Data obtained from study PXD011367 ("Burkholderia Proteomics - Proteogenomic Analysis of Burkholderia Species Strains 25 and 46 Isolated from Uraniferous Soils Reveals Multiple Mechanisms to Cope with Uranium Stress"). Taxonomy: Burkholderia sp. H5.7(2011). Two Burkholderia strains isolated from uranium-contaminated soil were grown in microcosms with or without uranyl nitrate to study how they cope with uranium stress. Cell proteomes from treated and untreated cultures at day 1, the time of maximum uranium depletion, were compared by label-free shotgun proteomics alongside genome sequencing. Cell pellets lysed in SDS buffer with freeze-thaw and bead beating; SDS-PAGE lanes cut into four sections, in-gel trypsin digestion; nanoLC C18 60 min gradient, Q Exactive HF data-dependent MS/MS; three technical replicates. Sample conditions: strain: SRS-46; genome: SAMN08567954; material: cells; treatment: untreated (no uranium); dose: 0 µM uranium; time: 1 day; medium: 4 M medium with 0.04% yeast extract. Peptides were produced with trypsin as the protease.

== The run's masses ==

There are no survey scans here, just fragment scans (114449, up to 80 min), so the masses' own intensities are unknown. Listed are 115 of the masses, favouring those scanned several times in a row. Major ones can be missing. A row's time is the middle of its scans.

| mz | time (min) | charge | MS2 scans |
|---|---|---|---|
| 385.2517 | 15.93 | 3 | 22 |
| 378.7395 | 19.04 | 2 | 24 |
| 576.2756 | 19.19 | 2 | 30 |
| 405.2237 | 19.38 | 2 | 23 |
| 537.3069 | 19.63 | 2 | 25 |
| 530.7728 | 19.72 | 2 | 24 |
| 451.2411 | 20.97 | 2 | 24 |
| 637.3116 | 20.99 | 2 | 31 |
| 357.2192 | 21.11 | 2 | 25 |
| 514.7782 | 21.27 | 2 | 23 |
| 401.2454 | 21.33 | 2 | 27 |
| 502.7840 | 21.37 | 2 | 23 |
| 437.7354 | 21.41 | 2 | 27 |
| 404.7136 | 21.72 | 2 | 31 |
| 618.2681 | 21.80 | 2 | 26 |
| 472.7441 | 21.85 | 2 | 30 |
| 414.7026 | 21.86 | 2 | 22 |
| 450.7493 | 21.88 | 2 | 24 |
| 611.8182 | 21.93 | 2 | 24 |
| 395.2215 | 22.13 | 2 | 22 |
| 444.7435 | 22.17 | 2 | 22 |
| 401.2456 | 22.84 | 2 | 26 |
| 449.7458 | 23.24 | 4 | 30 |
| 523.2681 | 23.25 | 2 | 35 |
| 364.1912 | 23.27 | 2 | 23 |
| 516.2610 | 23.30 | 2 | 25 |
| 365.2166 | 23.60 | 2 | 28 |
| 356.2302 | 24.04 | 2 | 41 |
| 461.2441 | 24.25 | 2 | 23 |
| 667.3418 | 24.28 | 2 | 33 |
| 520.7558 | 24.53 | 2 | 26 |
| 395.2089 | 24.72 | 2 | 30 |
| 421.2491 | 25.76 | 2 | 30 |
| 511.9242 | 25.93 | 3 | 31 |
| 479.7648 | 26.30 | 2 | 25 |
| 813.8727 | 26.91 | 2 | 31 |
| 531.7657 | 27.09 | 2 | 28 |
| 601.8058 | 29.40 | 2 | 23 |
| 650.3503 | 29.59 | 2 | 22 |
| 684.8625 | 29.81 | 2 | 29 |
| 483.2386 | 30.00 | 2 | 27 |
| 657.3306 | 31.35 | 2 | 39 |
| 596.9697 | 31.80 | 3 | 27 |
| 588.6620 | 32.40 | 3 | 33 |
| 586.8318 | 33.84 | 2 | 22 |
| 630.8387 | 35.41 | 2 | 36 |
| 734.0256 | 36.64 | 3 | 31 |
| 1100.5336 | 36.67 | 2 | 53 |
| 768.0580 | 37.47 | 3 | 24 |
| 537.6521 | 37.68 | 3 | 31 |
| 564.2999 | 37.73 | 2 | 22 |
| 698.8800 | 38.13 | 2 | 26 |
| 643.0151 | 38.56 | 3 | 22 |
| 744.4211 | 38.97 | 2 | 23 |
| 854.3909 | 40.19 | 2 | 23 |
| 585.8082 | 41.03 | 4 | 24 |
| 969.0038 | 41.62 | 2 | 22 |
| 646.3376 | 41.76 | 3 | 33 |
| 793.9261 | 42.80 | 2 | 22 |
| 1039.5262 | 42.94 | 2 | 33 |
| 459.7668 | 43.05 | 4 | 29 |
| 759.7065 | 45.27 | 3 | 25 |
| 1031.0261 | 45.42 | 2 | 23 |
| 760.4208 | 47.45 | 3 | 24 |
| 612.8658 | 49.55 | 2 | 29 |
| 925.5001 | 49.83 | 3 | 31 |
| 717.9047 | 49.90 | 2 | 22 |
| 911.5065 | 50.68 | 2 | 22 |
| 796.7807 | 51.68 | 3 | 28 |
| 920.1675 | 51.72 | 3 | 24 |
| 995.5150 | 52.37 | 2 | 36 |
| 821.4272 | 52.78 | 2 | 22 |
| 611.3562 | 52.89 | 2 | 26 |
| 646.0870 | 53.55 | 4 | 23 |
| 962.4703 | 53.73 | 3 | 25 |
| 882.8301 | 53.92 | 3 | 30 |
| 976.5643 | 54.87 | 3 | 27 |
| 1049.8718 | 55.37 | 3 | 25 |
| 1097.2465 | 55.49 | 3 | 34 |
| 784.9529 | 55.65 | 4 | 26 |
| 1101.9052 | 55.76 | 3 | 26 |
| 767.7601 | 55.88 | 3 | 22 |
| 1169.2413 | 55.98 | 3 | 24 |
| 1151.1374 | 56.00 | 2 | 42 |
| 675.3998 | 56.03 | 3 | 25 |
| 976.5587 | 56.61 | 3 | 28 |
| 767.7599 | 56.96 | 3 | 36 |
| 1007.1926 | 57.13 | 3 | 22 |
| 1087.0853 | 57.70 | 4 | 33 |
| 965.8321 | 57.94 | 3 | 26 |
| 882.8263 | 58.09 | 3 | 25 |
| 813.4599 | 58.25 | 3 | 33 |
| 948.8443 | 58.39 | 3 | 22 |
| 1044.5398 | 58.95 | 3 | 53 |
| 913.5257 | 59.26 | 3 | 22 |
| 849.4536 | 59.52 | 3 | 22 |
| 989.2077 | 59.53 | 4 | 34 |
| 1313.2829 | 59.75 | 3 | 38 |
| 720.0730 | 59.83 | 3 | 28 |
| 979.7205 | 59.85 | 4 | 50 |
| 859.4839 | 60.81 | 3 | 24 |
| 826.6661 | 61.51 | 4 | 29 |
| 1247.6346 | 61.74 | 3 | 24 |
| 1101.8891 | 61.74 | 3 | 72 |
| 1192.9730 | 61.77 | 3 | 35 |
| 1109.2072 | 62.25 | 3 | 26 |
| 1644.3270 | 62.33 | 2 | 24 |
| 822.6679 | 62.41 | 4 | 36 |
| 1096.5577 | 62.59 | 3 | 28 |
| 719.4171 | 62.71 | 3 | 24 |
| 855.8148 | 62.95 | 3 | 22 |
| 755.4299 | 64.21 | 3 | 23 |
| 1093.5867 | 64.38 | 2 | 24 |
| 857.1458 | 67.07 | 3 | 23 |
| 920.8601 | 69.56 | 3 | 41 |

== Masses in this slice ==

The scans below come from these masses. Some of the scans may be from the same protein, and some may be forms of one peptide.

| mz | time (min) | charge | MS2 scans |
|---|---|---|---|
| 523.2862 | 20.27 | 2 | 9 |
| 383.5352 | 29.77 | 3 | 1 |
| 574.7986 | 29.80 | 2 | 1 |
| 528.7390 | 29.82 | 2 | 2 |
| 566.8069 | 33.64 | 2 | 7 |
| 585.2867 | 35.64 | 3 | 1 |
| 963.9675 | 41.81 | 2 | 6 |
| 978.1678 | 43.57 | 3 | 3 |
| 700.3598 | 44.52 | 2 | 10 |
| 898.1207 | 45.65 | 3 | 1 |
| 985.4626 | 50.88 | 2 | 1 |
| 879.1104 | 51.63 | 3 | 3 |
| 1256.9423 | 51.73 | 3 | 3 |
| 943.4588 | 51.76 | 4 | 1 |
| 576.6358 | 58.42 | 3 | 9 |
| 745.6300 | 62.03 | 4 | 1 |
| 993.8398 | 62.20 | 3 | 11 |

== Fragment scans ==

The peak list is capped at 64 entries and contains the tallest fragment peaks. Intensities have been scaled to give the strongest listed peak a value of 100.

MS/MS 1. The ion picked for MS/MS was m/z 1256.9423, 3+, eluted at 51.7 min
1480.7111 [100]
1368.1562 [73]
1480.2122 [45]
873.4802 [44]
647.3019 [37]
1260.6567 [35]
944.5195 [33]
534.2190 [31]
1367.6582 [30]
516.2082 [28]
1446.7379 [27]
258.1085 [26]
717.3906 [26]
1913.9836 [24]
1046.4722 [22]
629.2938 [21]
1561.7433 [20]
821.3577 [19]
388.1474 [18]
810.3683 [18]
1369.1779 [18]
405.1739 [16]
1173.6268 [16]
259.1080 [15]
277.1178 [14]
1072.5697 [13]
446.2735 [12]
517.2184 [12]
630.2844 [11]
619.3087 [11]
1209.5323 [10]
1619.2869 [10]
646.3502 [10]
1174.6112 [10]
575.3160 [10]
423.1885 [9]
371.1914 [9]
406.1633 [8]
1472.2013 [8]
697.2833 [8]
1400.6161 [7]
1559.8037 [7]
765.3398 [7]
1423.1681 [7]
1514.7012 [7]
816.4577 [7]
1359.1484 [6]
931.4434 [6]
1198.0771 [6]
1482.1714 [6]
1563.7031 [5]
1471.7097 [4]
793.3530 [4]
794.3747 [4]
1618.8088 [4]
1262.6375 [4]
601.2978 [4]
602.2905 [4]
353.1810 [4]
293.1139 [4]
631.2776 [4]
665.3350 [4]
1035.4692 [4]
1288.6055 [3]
Candidates, best first: {"EFEQIYPQPGWVEHDPQEIWSTQAGVAAEAVTR": "firm"}
From: Glycerol kinase (glpK, A0ABD6Q9M5, Burkholderia ubonensis)
Ions assigned: y(4) 446.2735, y(5) 575.3160, y(6) 646.3502, y(7) 717.3906, y(8) 816.4577, y(9) 873.4802, y(10) 944.5195, y(11) 1072.5697, y(12) 1173.6268, y(13) 1260.6567, y(14) 1446.7379, y(15) 1559.8037, y(18) 1913.9836, y(25)^2 1367.6582, y(27)^2 1480.2122, y(28)^2 1561.7433, b(2) 277.1178, b(3) 406.1633, b(4) 534.2190, b(5) 647.3019, b(6) 810.3683, b(8) 1035.4692, y(25)-17^2 1359.1484, y(26)-17^2 1423.1681, y(27)-17^2 1471.7097, b(2)-18 259.1080, b(3)-18 388.1474, b(4)-18 516.2082, b(5)-18 629.2938, b(5)-17 630.2844, b(6)-17 793.3530, a(5) 619.3087, EQ internal 258.1085, EQI-18 internal 353.1810, EQI internal 371.1914, FEQ internal 405.1739, y(25)^2 isotope 1368.1562, y(27)-17^2 isotope 1472.2013, y(27)^2 isotope 1480.7111

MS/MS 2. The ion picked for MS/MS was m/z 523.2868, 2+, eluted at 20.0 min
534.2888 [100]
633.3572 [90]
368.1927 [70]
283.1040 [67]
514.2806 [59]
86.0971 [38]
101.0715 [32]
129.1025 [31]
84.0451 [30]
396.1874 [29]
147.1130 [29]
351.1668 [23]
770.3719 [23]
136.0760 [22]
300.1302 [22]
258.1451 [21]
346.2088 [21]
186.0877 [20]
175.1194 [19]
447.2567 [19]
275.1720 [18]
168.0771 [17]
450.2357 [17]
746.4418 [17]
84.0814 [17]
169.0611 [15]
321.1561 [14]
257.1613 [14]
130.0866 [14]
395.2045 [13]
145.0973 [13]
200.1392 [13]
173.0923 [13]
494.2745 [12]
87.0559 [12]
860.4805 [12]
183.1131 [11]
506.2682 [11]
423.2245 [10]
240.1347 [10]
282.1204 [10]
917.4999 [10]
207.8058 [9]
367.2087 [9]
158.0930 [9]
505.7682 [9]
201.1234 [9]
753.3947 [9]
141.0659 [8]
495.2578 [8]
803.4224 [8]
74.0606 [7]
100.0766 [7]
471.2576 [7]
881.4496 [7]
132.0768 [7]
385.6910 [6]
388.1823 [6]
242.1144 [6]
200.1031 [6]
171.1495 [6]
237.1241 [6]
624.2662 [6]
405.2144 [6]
Candidates, best first: {"QGNIVSTAQK": "firm"}
From: Glycerol kinase (glpK, A0ABD6Q9M5, Burkholderia ubonensis)
Ions assigned: y(1) 147.1130, y(2) 275.1720, y(3) 346.2088, y(4) 447.2567, y(5) 534.2888, y(6) 633.3572, y(7) 746.4418, y(8) 860.4805, y(9) 917.4999, b(2) 186.0877, b(3) 300.1302, y(1)-18 129.1025, y(1)-17 130.0866, y(2)-18 257.1613, y(2)-17 258.1451, b(2)-18 168.0771, b(2)-17 169.0611, b(3)-18 282.1204, b(3)-17 283.1040, b(4)-18 395.2045, b(4)-17 396.1874, b(5)-18 494.2745, b(5)-17 495.2578, b(8)-18 753.3947, b(9)-18 881.4496, a(1) 101.0715, a(2) 158.0930, precursor-18^2 514.2806, TA-28 internal 145.0973, TA internal 173.0923, AQ internal 200.1031, STAQ internal 388.1823, imm T 74.0606, imm Q-17 84.0451, imm K-17 84.0814, imm L/I 86.0971, imm N 87.0559

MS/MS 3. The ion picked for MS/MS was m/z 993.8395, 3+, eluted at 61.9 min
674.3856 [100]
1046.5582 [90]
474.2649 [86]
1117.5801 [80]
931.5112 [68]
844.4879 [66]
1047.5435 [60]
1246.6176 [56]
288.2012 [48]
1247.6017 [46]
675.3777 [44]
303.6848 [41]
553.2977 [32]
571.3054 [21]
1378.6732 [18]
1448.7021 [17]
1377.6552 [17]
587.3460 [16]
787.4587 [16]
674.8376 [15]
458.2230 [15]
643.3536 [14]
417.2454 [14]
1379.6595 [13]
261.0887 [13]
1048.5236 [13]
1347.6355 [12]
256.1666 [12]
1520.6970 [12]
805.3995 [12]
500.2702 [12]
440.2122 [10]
Candidates, best first: {"AALDSIAYQSLDVLAAMEADSGISIGELR": "firm"}
From: a variant or close relative of Glycerol kinase (glpK, A0ABD6Q9M5, Burkholderia ubonensis)
Ions assigned: y(2) 288.2012, y(3) 417.2454, y(4) 474.2649, y(5) 587.3460, y(6) 674.3856, y(7) 787.4587, y(8) 844.4879, y(9) 931.5112, y(10) 1046.5582, y(11) 1117.5801, y(12) 1246.6176, y(13) 1377.6552, y(14) 1448.7021, b(3) 256.1666, b(5) 458.2230, b(6) 571.3054, b(8) 805.3995, b(5)-18 440.2122, b(6)-18 553.2977, ME internal 261.0887

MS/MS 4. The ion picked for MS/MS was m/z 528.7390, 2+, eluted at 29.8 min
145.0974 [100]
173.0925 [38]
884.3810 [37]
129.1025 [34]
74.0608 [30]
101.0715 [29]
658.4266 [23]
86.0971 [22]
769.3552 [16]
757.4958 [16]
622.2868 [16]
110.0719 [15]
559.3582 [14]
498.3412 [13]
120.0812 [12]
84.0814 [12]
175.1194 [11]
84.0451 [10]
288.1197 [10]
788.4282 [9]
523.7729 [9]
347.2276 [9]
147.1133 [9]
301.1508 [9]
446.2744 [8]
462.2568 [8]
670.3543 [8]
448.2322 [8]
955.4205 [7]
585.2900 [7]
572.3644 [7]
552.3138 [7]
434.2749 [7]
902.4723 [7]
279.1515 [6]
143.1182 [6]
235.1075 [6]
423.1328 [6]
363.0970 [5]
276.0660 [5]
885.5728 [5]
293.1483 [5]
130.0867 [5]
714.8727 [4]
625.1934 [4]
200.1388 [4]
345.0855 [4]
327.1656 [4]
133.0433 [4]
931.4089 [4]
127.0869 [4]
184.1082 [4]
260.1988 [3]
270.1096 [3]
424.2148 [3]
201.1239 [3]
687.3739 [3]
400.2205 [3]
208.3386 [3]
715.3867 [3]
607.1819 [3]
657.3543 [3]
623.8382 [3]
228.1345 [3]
Candidates, best first: {"TADFC[+57.0215]DSLK": "firm"}
From: a variant or close relative of Glycerol kinase (glpK, A0ABD6Q9M5, Burkholderia ubonensis)
Ions assigned: y(1) 147.1133, y(2) 260.1988, y(3) 347.2276, y(4) 462.2568, y(5) 622.2868, y(6) 769.3552, y(7) 884.3810, y(8) 955.4205, b(2) 173.0925, b(3) 288.1197, y(1)-18 129.1025, y(1)-17 130.0867, b(3)-18 270.1096, a(1) 74.0608, a(2) 145.0974, SL internal 201.1239, C[+57.0215]D internal 276.0660, C[+57.0215]DS-18 internal 345.0855, C[+57.0215]DS internal 363.0970, DFC[+57.0215] internal 423.1328, imm K-17 84.0814, imm L/I 86.0971, imm F 120.0812, imm C(cam) 133.0433
Further peaks fit a co-eluting peptide: TAQVVLVATR (2+, m/z 529.32): y(1) 175.1194, b(3) 301.1508, b(4) 400.2205, y(4) 446.2744, y(5) 559.3582, y(6) 658.4266, y(7) 757.4958

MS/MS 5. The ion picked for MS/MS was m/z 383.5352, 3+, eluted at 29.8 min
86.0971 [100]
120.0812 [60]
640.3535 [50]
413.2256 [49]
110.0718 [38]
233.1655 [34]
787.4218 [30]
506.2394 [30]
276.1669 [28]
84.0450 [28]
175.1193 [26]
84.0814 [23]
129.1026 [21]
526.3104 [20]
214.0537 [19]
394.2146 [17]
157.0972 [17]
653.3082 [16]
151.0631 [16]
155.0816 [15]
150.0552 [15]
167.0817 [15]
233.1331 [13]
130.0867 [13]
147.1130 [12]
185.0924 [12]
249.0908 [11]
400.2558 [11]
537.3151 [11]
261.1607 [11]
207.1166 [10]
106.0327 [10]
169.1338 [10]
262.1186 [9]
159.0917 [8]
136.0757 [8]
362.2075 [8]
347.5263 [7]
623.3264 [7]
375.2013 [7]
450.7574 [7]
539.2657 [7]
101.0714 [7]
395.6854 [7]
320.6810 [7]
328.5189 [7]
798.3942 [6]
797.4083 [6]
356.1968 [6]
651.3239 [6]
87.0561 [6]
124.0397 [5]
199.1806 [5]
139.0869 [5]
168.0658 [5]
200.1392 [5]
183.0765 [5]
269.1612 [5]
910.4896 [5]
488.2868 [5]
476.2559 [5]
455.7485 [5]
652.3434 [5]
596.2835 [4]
Candidates, best first: {"TM[+15.9949]LFNIHTR": "firm"}
From: a variant or close relative of Glycerol kinase (glpK, A0ABD6Q9M5, Burkholderia ubonensis)
Ions assigned: y(1) 175.1193, y(2) 276.1669, y(3) 413.2256, y(3)^2 207.1166, y(4) 526.3104, y(5) 640.3535, y(5)^2 320.6810, y(6) 787.4218, y(6)^2 394.2146, y(7)^2 450.7574, b(2) 249.0908, y(5)-17 623.3264, b(2)-64 185.0924, LF-28 internal 233.1655, LF internal 261.1607, FN internal 262.1186, LFN internal 375.2013, LFNI internal 488.2868, imm L/I 86.0971, imm N 87.0561, imm H 110.0718, imm F 120.0812

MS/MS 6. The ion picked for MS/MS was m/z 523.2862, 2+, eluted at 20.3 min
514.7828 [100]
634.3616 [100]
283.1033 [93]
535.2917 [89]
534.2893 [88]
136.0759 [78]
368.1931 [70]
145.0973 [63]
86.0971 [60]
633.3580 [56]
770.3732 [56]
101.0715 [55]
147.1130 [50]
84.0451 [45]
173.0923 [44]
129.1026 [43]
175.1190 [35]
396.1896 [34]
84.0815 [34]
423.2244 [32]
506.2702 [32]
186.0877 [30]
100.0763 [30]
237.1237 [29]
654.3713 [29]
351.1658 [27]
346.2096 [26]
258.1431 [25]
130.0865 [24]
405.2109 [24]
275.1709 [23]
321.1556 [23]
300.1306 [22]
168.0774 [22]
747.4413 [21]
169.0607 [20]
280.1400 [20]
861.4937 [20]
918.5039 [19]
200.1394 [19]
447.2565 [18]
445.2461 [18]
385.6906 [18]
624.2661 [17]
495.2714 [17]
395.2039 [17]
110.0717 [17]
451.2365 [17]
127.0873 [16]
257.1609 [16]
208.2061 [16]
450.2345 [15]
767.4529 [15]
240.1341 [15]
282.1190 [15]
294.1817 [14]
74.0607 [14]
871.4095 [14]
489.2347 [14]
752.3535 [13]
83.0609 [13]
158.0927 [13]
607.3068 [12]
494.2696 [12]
Same precursor as scan 2 and at about the same time. The peaks in common include scan 2's b(2), b(3), y(1), y(2), y(3), y(4), y(5) and y(6).
Candidates, best first: {"QGNIVSTAQK": "firm"}
From: Glycerol kinase (glpK, A0ABD6Q9M5, Burkholderia ubonensis)
Ions assigned: y(1) 147.1130, y(2) 275.1709, y(3) 346.2096, y(4) 447.2565, y(5) 534.2893, y(6) 633.3580, b(2) 186.0877, b(3) 300.1306, y(1)-18 129.1026, y(1)-17 130.0865, y(2)-18 257.1609, y(2)-17 258.1431, b(2)-18 168.0774, b(2)-17 169.0607, b(3)-18 282.1190, b(3)-17 283.1033, b(4)-18 395.2039, b(4)-17 396.1896, b(5)-18 494.2696, a(1) 101.0715, a(2) 158.0927, imm T 74.0607, imm Q-17 84.0451, imm K-17 84.0815, imm L/I 86.0971

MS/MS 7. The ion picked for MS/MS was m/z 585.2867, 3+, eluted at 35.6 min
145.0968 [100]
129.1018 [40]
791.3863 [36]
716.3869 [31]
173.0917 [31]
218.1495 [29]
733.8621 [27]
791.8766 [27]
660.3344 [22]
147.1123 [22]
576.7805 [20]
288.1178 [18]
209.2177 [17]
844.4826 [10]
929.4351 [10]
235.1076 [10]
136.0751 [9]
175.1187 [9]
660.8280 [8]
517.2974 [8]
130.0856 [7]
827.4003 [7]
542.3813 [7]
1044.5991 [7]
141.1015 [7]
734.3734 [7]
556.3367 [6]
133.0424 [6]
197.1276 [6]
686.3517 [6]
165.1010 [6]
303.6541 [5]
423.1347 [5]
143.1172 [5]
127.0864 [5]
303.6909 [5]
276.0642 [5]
Against scan 4, this peptide measures about 697.37 Da heavier. Shared peaks include scan 4's b(2), b(3) and y(1). Moved by the same mass: scan 4's y(3) to 1044.5991 (y(10) here).
Candidates, best first: {"TADFC[+57.0215]DSLKAQGLEAK": "firm"}
From: a variant or close relative of Glycerol kinase (glpK, A0ABD6Q9M5, Burkholderia ubonensis)
Ions assigned: y(1) 147.1123, y(2) 218.1495, y(5) 517.2974, y(7) 716.3869, y(8) 844.4826, y(10) 1044.5991, y(12)^2 660.3344, y(13)^2 733.8621, y(14)^2 791.3863, b(2) 173.0917, b(3) 288.1178, y(1)-18 129.1018, y(1)-17 130.0856, a(2) 145.0968, C[+57.0215]D internal 276.0642, DFC[+57.0215] internal 423.1347, imm C(cam) 133.0424

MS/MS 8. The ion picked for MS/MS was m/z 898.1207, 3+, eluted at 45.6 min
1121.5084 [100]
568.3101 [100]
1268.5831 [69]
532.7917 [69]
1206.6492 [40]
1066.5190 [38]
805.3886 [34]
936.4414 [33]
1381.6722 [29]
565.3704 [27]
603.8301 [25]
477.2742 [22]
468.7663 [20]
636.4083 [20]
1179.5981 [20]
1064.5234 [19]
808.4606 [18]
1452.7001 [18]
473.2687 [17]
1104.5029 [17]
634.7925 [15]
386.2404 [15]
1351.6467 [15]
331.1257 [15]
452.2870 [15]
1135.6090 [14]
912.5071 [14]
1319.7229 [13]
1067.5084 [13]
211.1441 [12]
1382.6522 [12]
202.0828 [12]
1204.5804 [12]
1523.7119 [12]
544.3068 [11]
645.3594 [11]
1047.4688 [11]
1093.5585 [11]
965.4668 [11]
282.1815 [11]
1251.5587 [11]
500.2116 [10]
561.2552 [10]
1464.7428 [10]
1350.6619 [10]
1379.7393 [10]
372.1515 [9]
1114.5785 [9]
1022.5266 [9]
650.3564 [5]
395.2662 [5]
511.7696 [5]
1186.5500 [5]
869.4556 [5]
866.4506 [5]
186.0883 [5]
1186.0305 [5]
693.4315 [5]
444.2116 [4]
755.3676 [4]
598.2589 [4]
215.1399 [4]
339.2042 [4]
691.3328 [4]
Candidates, best first: {"IPLAGIAGDQQAALFGQMC[+57.0215]TQSGMVK": "good", "PILAGIAGDQQAALFGQMC[+57.0215]TQSGMVK": "speculative"}
Two adjacent residues could be the other way round.
From: a variant or close relative of Glycerol kinase (glpK, A0ABD6Q9M5, Burkholderia ubonensis)
Ions assigned under the best match: b(2) 211.1441, b(4) 395.2662, b(5) 452.2870, b(6) 565.3704, b(7) 636.4083, b(8) 693.4315, b(9) 808.4606, b(12) 1135.6090, b(13) 1206.6492, b(14) 1319.7229

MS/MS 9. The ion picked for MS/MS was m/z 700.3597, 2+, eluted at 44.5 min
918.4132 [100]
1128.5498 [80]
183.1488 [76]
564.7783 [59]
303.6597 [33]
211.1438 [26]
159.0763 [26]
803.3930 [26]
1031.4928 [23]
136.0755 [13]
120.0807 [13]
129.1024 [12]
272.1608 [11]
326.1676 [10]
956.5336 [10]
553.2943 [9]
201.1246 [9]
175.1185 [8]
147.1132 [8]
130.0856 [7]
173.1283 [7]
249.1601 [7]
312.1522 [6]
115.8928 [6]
Candidates, best first: {"TGLPIDSYFSATK": "firm"}
From: a variant or close relative of Glycerol kinase (glpK, A0ABD6Q9M5, Burkholderia ubonensis)
Ions assigned: y(1) 147.1132, y(5) 553.2943, y(7) 803.3930, y(8) 918.4132, y(9) 1031.4928, y(10) 1128.5498, y(10)^2 564.7783, b(2) 159.0763, b(3) 272.1608, y(1)-18 129.1024, y(1)-17 130.0856, LP-28 internal 183.1488, LP internal 211.1438, PID internal 326.1676, imm F 120.0807, imm Y 136.0755

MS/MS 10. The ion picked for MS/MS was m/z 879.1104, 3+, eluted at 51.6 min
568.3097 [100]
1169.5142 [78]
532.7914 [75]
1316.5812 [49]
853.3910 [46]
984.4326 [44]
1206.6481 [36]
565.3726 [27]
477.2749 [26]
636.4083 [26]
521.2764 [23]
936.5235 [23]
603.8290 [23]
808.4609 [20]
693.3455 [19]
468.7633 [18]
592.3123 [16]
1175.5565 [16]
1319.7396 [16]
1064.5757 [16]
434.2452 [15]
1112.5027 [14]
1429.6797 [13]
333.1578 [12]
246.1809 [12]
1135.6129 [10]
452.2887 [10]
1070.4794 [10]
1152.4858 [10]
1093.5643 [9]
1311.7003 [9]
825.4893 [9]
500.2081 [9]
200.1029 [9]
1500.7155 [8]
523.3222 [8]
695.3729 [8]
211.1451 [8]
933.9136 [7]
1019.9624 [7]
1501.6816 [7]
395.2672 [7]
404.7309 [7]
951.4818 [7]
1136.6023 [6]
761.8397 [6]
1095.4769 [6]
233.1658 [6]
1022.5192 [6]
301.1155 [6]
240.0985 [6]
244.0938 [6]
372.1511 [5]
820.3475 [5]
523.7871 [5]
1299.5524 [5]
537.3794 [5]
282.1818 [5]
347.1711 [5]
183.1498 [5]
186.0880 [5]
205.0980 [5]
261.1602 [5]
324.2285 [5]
Compared with scan 8, this peptide measures about 57.03 Da lighter. The peaks in common include scan 8's b(4), b(5), b(6), b(7), b(9), b(12), b(13) and b(14).
Candidates, best first: {"IPLAGIAGDQQAALFGQMCTQSGMVK": "good"}
From: a variant or close relative of Glycerol kinase (glpK, A0ABD6Q9M5, Burkholderia ubonensis)
Ions assigned: y(2) 246.1809, y(4) 434.2452, y(5) 521.2764, y(8) 853.3910, y(9) 984.4326, y(10) 1112.5027, y(11) 1169.5142, y(12) 1316.5812, y(13) 1429.6797, y(14) 1500.7155, b(2) 211.1451, b(3) 324.2285, b(4) 395.2672, b(5) 452.2887, b(6) 565.3726, b(7) 636.4083, b(9) 808.4609, b(10) 936.5235, b(11) 1064.5757, b(12) 1135.6129, b(13) 1206.6481, b(14) 1319.7396, y(10)-17 1095.4769, y(11)-17 1152.4858, y(12)-17 1299.5524, a(2) 183.1498, a(6) 537.3794, GQ internal 186.0880, QA internal 200.1029, FG internal 205.0980, LF-28 internal 233.1658, DQ internal 244.0938, LF internal 261.1602, PLA internal 282.1818, GDQ internal 301.1155, FGQ internal 333.1578, DQQ internal 372.1511, PLAGIA internal 523.3222

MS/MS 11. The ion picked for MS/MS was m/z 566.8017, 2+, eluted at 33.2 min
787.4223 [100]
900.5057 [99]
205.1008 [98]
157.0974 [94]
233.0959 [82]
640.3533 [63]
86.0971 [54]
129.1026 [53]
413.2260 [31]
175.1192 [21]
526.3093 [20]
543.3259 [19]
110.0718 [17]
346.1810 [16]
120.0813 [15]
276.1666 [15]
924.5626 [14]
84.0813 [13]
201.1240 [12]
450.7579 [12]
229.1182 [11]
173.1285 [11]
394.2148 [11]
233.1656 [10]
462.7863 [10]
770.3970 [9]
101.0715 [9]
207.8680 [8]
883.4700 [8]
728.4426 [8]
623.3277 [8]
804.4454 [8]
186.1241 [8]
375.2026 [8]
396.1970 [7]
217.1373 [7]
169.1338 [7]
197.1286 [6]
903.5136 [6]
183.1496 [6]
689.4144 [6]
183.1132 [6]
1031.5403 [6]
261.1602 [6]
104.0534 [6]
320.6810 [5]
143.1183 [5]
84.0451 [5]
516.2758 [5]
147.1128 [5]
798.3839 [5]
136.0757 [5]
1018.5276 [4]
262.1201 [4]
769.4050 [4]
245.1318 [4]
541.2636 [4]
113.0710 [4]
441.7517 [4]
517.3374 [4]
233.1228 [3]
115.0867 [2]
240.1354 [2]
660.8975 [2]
Relative to scan 5, this peptide measures about 15.99 Da lighter. The peaks in common include scan 5's y(2), y(3), y(4), y(5), y(5)^2, y(6), y(6)^2 and y(7)^2. Shifted by that mass: scan 5's b(2) to 233.0959.
Candidates, best first: {"TMLFNIHTR": "firm"}
From: a variant or close relative of Glycerol kinase (glpK, A0ABD6Q9M5, Burkholderia ubonensis)
Ions assigned: y(1) 175.1192, y(2) 276.1666, y(3) 413.2260, y(4) 526.3093, y(5) 640.3533, y(5)^2 320.6810, y(6) 787.4223, y(6)^2 394.2148, y(7) 900.5057, y(7)^2 450.7579, y(8) 1031.5403, y(8)^2 516.2758, b(2) 233.0959, b(3) 346.1810, y(3)-17 396.1970, y(5)-17 623.3277, y(6)-18 769.4050, y(6)-17 770.3970, y(7)-18^2 441.7517, a(2) 205.1008, ML-28 internal 217.1373, LF-28 internal 233.1656, ML internal 245.1318, LF internal 261.1602, FN internal 262.1201, LFN internal 375.2026, imm L/I 86.0971, imm M 104.0534, imm H 110.0718, imm F 120.0813

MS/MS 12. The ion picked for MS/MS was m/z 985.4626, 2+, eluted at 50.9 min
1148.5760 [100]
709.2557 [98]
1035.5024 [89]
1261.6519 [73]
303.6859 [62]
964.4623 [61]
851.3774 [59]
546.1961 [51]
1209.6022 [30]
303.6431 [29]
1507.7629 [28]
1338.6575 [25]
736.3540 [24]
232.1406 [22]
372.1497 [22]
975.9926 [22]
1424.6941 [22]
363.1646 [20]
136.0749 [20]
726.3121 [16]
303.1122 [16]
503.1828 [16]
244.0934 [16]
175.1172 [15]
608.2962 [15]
Candidates, best first: {"[+43.0058]-MQDQYILALDQGTTSSR": "good"}
From: a variant or close relative of Glycerol kinase (glpK, A0ABD6Q9M5, Burkholderia ubonensis)
Ions assigned: y(1) 175.1172, y(6) 608.2962, y(7) 736.3540, y(8) 851.3774, y(9) 964.4623, y(10) 1035.5024, y(11) 1148.5760, y(12) 1261.6519, b(2) 303.1122, b(4) 546.1961, b(5) 709.2557, QD internal 244.0934, QDQ internal 372.1497, imm Y 136.0749

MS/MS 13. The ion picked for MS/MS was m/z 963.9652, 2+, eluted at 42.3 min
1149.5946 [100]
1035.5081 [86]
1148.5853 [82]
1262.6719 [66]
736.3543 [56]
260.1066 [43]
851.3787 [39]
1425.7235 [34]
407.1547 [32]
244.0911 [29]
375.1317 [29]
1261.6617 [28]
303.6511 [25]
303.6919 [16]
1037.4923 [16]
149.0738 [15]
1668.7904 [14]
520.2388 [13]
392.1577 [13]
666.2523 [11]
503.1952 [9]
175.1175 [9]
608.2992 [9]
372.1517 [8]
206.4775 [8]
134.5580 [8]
Against scan 12, this peptide measures about 42.99 Da lighter. Recurring here: that scan's y(1), y(6), y(7), y(8), y(10), y(11) and y(12). Shifted by that mass: scan 12's b(4) to 503.1952, b(5) to 666.2523.
Candidates, best first: {"MQDQYILALDQGTTSSR": "firm"}
From: a variant or close relative of Glycerol kinase (glpK, A0ABD6Q9M5, Burkholderia ubonensis)
Ions assigned: y(1) 175.1175, y(6) 608.2992, y(7) 736.3543, y(8) 851.3787, y(10) 1035.5081, y(11) 1148.5853, y(12) 1261.6617, b(2) 260.1066, b(3) 375.1317, b(4) 503.1952, b(5) 666.2523, QD internal 244.0911, QDQ internal 372.1517, DQY internal 407.1547, DQYI internal 520.2388, y(11) isotope 1149.5946

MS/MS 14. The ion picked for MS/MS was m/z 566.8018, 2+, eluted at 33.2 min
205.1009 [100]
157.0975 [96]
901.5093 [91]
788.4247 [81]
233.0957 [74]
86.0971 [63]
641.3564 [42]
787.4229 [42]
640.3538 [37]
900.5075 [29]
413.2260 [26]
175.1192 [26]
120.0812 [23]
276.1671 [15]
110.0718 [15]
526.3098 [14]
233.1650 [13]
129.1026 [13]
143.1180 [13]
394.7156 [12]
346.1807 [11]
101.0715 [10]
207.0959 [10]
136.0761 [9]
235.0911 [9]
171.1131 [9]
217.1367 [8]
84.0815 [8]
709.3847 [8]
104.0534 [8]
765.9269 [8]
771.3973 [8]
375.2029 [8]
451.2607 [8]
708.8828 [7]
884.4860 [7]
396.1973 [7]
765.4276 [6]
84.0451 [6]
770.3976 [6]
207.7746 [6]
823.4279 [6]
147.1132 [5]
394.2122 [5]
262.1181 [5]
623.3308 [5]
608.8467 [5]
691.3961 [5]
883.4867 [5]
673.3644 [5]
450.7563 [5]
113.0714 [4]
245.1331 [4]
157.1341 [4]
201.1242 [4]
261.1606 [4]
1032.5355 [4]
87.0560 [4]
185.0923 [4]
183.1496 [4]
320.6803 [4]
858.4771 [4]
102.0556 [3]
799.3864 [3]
The same precursor as scan 11 and at about the same time. Shared peaks include that scan's y(3), y(4), y(5), y(5)^2, y(6), y(6)^2, y(7) and y(7)^2.
Candidates, best first: {"TMLFNIHTR": "firm"}
From: a variant or close relative of Glycerol kinase (glpK, A0ABD6Q9M5, Burkholderia ubonensis)
Ions assigned: y(1) 175.1192, y(2) 276.1671, y(3) 413.2260, y(4) 526.3098, y(5) 640.3538, y(5)^2 320.6803, y(6) 787.4229, y(6)^2 394.2122, y(7) 900.5075, y(7)^2 450.7563, b(2) 233.0957, b(3) 346.1807, y(3)-17 396.1973, y(5)-17 623.3308, y(6)-17 770.3976, y(7)-17 883.4867, a(2) 205.1009, ML-28 internal 217.1367, LF-28 internal 233.1650, ML internal 245.1331, LF internal 261.1606, FN internal 262.1181, LFN internal 375.2029, imm L/I 86.0971, imm N 87.0560, imm M 104.0534, imm H 110.0718, imm F 120.0812

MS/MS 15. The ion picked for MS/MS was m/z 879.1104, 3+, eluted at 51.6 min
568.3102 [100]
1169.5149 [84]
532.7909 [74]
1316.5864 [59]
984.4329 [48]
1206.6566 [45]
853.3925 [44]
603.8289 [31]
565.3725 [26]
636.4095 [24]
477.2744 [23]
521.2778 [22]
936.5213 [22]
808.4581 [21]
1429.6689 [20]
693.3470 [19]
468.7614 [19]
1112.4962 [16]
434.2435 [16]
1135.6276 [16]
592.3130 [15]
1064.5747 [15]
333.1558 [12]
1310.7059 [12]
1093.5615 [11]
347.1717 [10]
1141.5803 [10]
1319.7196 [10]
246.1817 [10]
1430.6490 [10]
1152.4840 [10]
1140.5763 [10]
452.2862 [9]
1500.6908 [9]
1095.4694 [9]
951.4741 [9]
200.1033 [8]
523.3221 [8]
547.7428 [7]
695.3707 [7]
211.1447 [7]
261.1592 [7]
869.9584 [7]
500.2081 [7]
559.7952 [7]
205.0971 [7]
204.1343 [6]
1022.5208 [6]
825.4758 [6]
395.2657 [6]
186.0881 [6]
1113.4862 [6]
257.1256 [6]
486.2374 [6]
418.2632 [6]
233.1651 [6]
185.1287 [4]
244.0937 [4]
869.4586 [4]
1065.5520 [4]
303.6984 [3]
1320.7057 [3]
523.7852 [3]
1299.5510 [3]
Same precursor as scan 10 and at about the same time. Shared peaks include that scan's y(5), y(8), y(9), y(10), y(11), y(12), y(13) and y(14).
Candidates, best first: {"IPLAGIAGDQQAALFGQMCTQSGMVK": "good"}
From: a variant or close relative of Glycerol kinase (glpK, A0ABD6Q9M5, Burkholderia ubonensis)
Ions assigned: y(2) 246.1817, y(4) 434.2435, y(5) 521.2778, y(8) 853.3925, y(9) 984.4329, y(10) 1112.4962, y(11) 1169.5149, y(12) 1316.5864, y(13) 1429.6689, y(14) 1500.6908, b(2) 211.1447, b(4) 395.2657, b(5) 452.2862, b(6) 565.3725, b(7) 636.4095, b(9) 808.4581, b(10) 936.5213, b(11) 1064.5747, b(13) 1206.6566, y(10)-17 1095.4694, y(10)-18^2 547.7428, y(11)-17 1152.4840, y(12)-17 1299.5510, LA internal 185.1287, GQ internal 186.0881, QA internal 200.1033, FG internal 205.0971, LF-28 internal 233.1651, DQ internal 244.0937, QQ internal 257.1256, LF internal 261.1592, FGQ internal 333.1558, PLAGIA internal 523.3221

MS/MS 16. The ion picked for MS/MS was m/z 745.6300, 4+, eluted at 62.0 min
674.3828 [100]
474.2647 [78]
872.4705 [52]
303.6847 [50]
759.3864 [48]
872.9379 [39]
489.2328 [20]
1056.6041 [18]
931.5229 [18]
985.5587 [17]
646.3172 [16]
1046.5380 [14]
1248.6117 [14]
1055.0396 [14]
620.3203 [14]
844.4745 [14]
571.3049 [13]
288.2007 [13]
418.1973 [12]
Same neutral mass as scan 3, in a different charge state and at about the same time. Recurring here: that scan's b(6), y(2), y(4), y(6), y(8), y(9) and y(10).
Candidates, best first: {"AALDSIAYQSLDVLAAMEADSGISIGELR": "good"}
From: a variant or close relative of Glycerol kinase (glpK, A0ABD6Q9M5, Burkholderia ubonensis)
Ions assigned: y(2) 288.2007, y(4) 474.2647, y(6) 674.3828, y(8) 844.4745, y(9) 931.5229, y(10) 1046.5380, b(6) 571.3049, b(12) 1248.6117

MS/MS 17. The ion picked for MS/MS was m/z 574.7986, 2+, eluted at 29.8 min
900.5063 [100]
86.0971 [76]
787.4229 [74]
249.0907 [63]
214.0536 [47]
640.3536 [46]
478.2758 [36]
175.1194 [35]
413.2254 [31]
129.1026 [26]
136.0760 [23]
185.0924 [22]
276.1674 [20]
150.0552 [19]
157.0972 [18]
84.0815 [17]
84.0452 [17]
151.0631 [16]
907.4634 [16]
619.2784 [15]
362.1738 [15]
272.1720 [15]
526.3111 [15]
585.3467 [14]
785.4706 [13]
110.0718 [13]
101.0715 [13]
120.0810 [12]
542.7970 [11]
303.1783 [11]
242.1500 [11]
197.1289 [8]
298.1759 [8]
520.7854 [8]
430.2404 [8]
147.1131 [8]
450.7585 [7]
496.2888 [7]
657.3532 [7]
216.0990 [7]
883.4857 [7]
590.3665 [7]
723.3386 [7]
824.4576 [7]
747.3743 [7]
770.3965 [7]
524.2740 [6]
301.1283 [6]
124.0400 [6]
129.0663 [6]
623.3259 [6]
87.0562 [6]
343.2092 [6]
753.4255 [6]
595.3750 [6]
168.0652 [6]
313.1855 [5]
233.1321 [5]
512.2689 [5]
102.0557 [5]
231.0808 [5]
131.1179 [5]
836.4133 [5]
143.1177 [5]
Same neutral mass as scan 5, at another charge and at about the same time. Recurring here: scan 5's b(2), y(1), y(2), y(3), y(4), y(5), y(6) and y(7)^2.
Candidates, best first: {"TM[+15.9949]LFNIHTR": "firm"}
From: a variant or close relative of Glycerol kinase (glpK, A0ABD6Q9M5, Burkholderia ubonensis)
Ions assigned: y(1) 175.1194, y(2) 276.1674, y(3) 413.2254, y(4) 526.3111, y(5) 640.3536, y(6) 787.4229, y(7) 900.5063, y(7)^2 450.7585, y(8)^2 524.2740, b(2) 249.0907, b(3) 362.1738, y(5)-17 623.3259, y(6)-17 770.3965, y(7)-17 883.4857, b(2)-64 185.0924, b(2)-18 231.0808, b(3)-64 298.1759, precursor-64^2 542.7970, imm L/I 86.0971, imm N 87.0562, imm H 110.0718, imm F 120.0810

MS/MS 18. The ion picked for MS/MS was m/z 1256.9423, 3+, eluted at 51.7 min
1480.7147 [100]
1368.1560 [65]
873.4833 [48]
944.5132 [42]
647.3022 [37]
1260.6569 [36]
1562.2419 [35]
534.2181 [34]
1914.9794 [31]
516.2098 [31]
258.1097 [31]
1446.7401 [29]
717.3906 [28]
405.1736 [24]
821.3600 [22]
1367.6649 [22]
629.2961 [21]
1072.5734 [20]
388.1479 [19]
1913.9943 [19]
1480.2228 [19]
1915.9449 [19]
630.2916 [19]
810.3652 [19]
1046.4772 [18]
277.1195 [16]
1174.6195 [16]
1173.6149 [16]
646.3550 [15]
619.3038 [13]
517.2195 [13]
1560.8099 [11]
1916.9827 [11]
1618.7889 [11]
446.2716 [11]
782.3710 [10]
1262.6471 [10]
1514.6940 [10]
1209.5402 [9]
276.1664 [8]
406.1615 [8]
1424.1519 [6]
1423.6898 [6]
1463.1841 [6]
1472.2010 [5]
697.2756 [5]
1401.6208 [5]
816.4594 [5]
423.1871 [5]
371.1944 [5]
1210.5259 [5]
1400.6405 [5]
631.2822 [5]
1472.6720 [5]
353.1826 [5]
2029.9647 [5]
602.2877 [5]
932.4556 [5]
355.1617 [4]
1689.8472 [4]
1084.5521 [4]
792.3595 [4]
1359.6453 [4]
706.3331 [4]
Same precursor as scan 1 and at about the same time. Recurring here: that scan's y(10), y(11), y(12), y(13), y(14), y(18), y(25)^2 and y(27)^2.
Candidates, best first: {"EFEQIYPQPGWVEHDPQEIWSTQAGVAAEAVTR": "firm"}
From: Glycerol kinase (glpK, A0ABD6Q9M5, Burkholderia ubonensis)
Ions assigned: y(2) 276.1664, y(4) 446.2716, y(6) 646.3550, y(7) 717.3906, y(8) 816.4594, y(9) 873.4833, y(10) 944.5132, y(11) 1072.5734, y(12) 1173.6149, y(13) 1260.6569, y(14) 1446.7401, y(18) 1913.9943, y(25)^2 1367.6649, y(27)^2 1480.2228, b(2) 277.1195, b(3) 406.1615, b(4) 534.2181, b(5) 647.3022, b(6) 810.3652, b(27)^2 1562.2419, b(3)-18 388.1479, b(4)-18 516.2098, b(5)-18 629.2961, b(6)-18 792.3595, a(6) 782.3710, EQ internal 258.1097, EQI-18 internal 353.1826, PQE internal 355.1617, EQI internal 371.1944, PGWVEH internal 706.3331, y(12) isotope 1174.6195, y(25)^2 isotope 1368.1560

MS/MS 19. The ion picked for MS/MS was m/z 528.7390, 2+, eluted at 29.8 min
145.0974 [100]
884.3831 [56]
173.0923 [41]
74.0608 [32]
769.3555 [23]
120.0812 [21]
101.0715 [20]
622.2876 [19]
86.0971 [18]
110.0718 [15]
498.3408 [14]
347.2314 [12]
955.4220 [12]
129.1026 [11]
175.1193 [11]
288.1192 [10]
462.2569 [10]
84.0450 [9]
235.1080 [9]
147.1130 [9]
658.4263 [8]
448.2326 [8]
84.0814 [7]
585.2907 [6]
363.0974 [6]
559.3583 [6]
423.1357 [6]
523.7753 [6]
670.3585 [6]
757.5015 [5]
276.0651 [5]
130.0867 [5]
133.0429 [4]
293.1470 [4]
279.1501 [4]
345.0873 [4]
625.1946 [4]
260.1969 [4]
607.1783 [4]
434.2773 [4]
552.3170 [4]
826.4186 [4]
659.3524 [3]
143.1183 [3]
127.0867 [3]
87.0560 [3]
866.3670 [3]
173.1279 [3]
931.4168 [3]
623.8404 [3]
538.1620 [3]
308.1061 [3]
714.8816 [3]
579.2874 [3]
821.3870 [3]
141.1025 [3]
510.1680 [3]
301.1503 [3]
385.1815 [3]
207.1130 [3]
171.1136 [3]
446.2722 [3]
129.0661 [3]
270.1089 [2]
Same precursor as scan 4 and at about the same time. Shared peaks include scan 4's y(1), y(2), y(3), y(4), y(5), y(6), y(7) and y(8).
Candidates, best first: {"TADFC[+57.0215]DSLK": "firm"}
From: a variant or close relative of Glycerol kinase (glpK, A0ABD6Q9M5, Burkholderia ubonensis)
Ions assigned: y(1) 147.1130, y(2) 260.1969, y(3) 347.2314, y(4) 462.2569, y(5) 622.2876, y(6) 769.3555, y(6)^2 385.1815, y(7) 884.3831, y(8) 955.4220, b(2) 173.0923, b(3) 288.1192, y(1)-18 129.1026, y(1)-17 130.0867, y(7)-18 866.3670, b(3)-18 270.1089, a(1) 74.0608, a(2) 145.0974, C[+57.0215]D internal 276.0651, FC[+57.0215] internal 308.1061, C[+57.0215]DS-18 internal 345.0873, C[+57.0215]DS internal 363.0974, DFC[+57.0215] internal 423.1357, FC[+57.0215]DS internal 510.1680, DFC[+57.0215]D internal 538.1620, imm K-17 84.0814, imm L/I 86.0971, imm F 120.0812, imm C(cam) 133.0429
Further peaks fit a co-eluting peptide: TAQVVLVATR (2+, m/z 529.32): y(1) 175.1193, b(3) 301.1503, y(4) 446.2722, y(5) 559.3583, y(6) 658.4263

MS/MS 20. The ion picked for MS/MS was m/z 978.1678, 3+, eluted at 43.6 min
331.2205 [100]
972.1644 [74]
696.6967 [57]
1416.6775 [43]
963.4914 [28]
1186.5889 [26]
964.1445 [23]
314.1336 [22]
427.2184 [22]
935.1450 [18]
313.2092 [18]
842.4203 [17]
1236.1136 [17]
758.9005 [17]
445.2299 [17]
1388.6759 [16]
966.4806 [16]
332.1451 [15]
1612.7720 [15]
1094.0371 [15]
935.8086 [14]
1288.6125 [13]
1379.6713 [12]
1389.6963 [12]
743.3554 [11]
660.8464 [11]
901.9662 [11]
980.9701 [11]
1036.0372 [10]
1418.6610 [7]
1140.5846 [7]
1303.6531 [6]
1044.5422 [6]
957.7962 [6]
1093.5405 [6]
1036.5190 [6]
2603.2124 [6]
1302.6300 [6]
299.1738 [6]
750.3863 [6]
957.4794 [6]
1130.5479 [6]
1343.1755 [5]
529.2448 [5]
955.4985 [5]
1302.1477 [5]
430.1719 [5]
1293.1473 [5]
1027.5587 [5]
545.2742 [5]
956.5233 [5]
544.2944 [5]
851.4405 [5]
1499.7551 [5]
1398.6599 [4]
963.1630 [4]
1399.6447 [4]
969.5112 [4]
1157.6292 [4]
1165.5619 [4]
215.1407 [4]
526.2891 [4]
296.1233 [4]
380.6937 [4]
Candidates, best first: {"ETTIVWDRETGQPVYNAIVWQDRR": "firm"}
From: Glycerol kinase (glpK, A0ABD6Q9M5, Burkholderia ubonensis)
Ions assigned: y(2) 331.2205, y(5)^2 380.6937, y(9) 1157.6292, y(10)^2 660.8464, y(12)^2 758.9005, y(14)^2 851.4405, y(15)^2 901.9662, y(16)^2 966.4806, y(17)^2 1044.5422, y(23)^3 935.1450, b(3) 332.1451, b(4) 445.2299, b(5) 544.2944, b(9) 1130.5479, b(11) 1288.6125, b(12) 1416.6775, b(14) 1612.7720, b(17)^2 980.9701, b(23)^2 1379.6713, y(2)-18 313.2092, y(5)-17 743.3554, y(6)-17 842.4203, y(7)-17 955.4985, y(9)-17 1140.5846, y(10)-17 1303.6531, y(12)-17 1499.7551, y(12)-17^2 750.3863, y(16)-18^2 957.4794, y(17)-17^2 1036.0372, y(18)-17^2 1093.5405, y(19)-17^2 1186.5889, y(20)-17^2 1236.1136, y(22)-17^2 1343.1755, b(3)-18 314.1336, b(4)-18 427.2184, b(5)-18 526.2891, b(12)-18 1398.6599, b(12)-17 1399.6447, a(12) 1388.6759, precursor-18^3 972.1644, TI internal 215.1407, WQD internal 430.1719, PVYNA internal 545.2742, y(18)-17^2 isotope 1094.0371

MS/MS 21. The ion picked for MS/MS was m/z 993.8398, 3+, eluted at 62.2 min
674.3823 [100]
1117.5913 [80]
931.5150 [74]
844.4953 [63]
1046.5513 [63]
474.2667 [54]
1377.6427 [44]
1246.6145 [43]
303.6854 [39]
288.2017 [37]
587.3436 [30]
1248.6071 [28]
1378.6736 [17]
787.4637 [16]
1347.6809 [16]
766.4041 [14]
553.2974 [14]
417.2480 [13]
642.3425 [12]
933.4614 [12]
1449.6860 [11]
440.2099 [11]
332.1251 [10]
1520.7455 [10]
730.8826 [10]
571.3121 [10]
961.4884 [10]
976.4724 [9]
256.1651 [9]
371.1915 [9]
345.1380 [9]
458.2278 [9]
The same precursor as scan 3 and at about the same time. The peaks in common include that scan's y(6), y(7), y(8), y(9), y(10), y(11), y(12) and y(13).
Candidates, best first: {"AALDSIAYQSLDVLAAMEADSGISIGELR": "firm"}
From: a variant or close relative of Glycerol kinase (glpK, A0ABD6Q9M5, Burkholderia ubonensis)
Ions assigned: y(2) 288.2017, y(3) 417.2480, y(4) 474.2667, y(5) 587.3436, y(6) 674.3823, y(7) 787.4637, y(8) 844.4953, y(9) 931.5150, y(10) 1046.5513, y(11) 1117.5913, y(12) 1246.6145, y(13) 1377.6427, b(3) 256.1651, b(4) 371.1915, b(5) 458.2278, b(6) 571.3121, b(7) 642.3425, b(9) 933.4614, b(12) 1248.6071, b(13) 1347.6809, b(5)-18 440.2099, b(6)-18 553.2974, AME internal 332.1251

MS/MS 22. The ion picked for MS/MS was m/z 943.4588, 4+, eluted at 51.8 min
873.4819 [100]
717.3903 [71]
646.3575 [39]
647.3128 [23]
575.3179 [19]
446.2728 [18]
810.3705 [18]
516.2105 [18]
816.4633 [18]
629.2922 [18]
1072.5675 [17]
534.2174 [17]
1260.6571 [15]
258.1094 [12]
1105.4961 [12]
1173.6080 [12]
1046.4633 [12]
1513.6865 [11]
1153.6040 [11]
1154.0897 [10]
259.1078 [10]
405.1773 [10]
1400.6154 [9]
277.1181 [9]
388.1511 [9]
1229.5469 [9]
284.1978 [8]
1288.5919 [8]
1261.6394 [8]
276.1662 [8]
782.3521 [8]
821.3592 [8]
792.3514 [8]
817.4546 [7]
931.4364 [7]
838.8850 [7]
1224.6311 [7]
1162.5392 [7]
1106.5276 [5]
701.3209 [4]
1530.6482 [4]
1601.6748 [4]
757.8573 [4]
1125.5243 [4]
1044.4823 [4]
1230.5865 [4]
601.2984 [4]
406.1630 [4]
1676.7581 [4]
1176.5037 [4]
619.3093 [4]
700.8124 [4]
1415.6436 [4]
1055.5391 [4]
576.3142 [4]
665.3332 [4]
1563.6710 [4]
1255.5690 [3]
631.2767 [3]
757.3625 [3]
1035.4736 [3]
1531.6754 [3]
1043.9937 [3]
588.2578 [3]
Candidates, best first: {"EFEQIYPQPGWVEHDPQEIWSTQAGVAAEAVTR with an M+2 precursor": "good"}
From: Glycerol kinase (glpK, A0ABD6Q9M5, Burkholderia ubonensis)
Ions assigned: y(2) 276.1662, y(4) 446.2728, y(5) 575.3179, y(6) 646.3575, y(7) 717.3903, y(8) 816.4633, y(9) 873.4819, y(11) 1072.5675, y(12) 1173.6080, y(13) 1260.6571, b(2) 277.1181, b(3) 406.1630, b(4) 534.2174, b(5) 647.3128, b(6) 810.3705, b(8) 1035.4736, b(18)^2 1105.4961, y(11)-17 1055.5391, b(2)-18 259.1078, b(3)-18 388.1511, b(4)-18 516.2105, b(5)-18 629.2922, b(6)-18 792.3514, a(5) 619.3093, EQ internal 258.1094, FEQ internal 405.1773

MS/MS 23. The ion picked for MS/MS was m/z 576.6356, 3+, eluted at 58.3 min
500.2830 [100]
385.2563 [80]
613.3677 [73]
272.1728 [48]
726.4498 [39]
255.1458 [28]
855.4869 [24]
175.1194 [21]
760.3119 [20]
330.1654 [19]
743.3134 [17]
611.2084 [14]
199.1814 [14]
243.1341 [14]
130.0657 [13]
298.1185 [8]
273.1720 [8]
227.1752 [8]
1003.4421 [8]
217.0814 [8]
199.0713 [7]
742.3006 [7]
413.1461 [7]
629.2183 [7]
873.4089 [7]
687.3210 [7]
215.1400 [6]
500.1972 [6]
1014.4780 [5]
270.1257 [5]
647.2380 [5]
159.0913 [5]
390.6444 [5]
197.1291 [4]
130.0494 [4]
Candidates, best first: {"EWDSELLELLDIPR": "firm"}
From: a variant or close relative of Glycerol kinase (glpK, A0ABD6Q9M5, Burkholderia ubonensis)
Ions assigned: y(1) 175.1194, y(2) 272.1728, y(3) 385.2563, y(4) 500.2830, y(5) 613.3677, y(6) 726.4498, y(7) 855.4869, b(5) 647.2380, b(6) 760.3119, b(7) 873.4089, y(2)-17 255.1458, b(2)-18 298.1185, b(3)-18 413.1461, b(5)-18 629.2183, b(6)-18 742.3006, SE-18 internal 199.0713, LL-28 internal 199.1814, EL-28 internal 215.1400, SE internal 217.0814, LL internal 227.1752, EL internal 243.1341, SEL internal 330.1654, imm W 159.0913

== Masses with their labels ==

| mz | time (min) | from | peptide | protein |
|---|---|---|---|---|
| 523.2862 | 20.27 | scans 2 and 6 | QGNIVSTAQK | glpK |
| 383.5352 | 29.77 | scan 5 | TM[+15.9949]LFNIHTR | a variant or close relative of glpK |
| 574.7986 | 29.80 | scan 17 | TM[+15.9949]LFNIHTR | a variant or close relative of glpK |
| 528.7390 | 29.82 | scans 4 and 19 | TADFC[+57.0215]DSLK | a variant or close relative of glpK |
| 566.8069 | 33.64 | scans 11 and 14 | TMLFNIHTR | a variant or close relative of glpK |
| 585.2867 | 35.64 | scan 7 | TADFC[+57.0215]DSLKAQGLEAK | a variant or close relative of glpK |
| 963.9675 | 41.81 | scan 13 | MQDQYILALDQGTTSSR | a variant or close relative of glpK |
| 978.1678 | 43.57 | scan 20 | ETTIVWDRETGQPVYNAIVWQDRR | glpK |
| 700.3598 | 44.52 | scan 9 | TGLPIDSYFSATK | a variant or close relative of glpK |
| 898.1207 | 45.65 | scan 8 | IPLAGIAGDQQAALFGQMC[+57.0215]TQSGMVK | a variant or close relative of glpK |
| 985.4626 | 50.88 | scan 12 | [+43.0058]-MQDQYILALDQGTTSSR | a variant or close relative of glpK |
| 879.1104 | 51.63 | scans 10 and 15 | IPLAGIAGDQQAALFGQMCTQSGMVK | a variant or close relative of glpK |
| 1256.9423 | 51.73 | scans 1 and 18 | EFEQIYPQPGWVEHDPQEIWSTQAGVAAEAVTR | glpK |
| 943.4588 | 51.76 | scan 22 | EFEQIYPQPGWVEHDPQEIWSTQAGVAAEAVTR with an M+2 precursor | glpK |
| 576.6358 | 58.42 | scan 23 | EWDSELLELLDIPR | a variant or close relative of glpK |
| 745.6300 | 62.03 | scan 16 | AALDSIAYQSLDVLAAMEADSGISIGELR | a variant or close relative of glpK |
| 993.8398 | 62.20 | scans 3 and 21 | AALDSIAYQSLDVLAAMEADSGISIGELR | a variant or close relative of glpK |

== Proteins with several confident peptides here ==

- Scans 1, 2, 3, 4, 5, 6, 7, 8, 9, 10, 11, 12, 13, 14, 15, 16, 17, 18, 19, 20, 21, 22 and 23: 11 peptides of Glycerol kinase (glpK, A0ABD6Q9M5, Burkholderia ubonensis) or of its close relatives.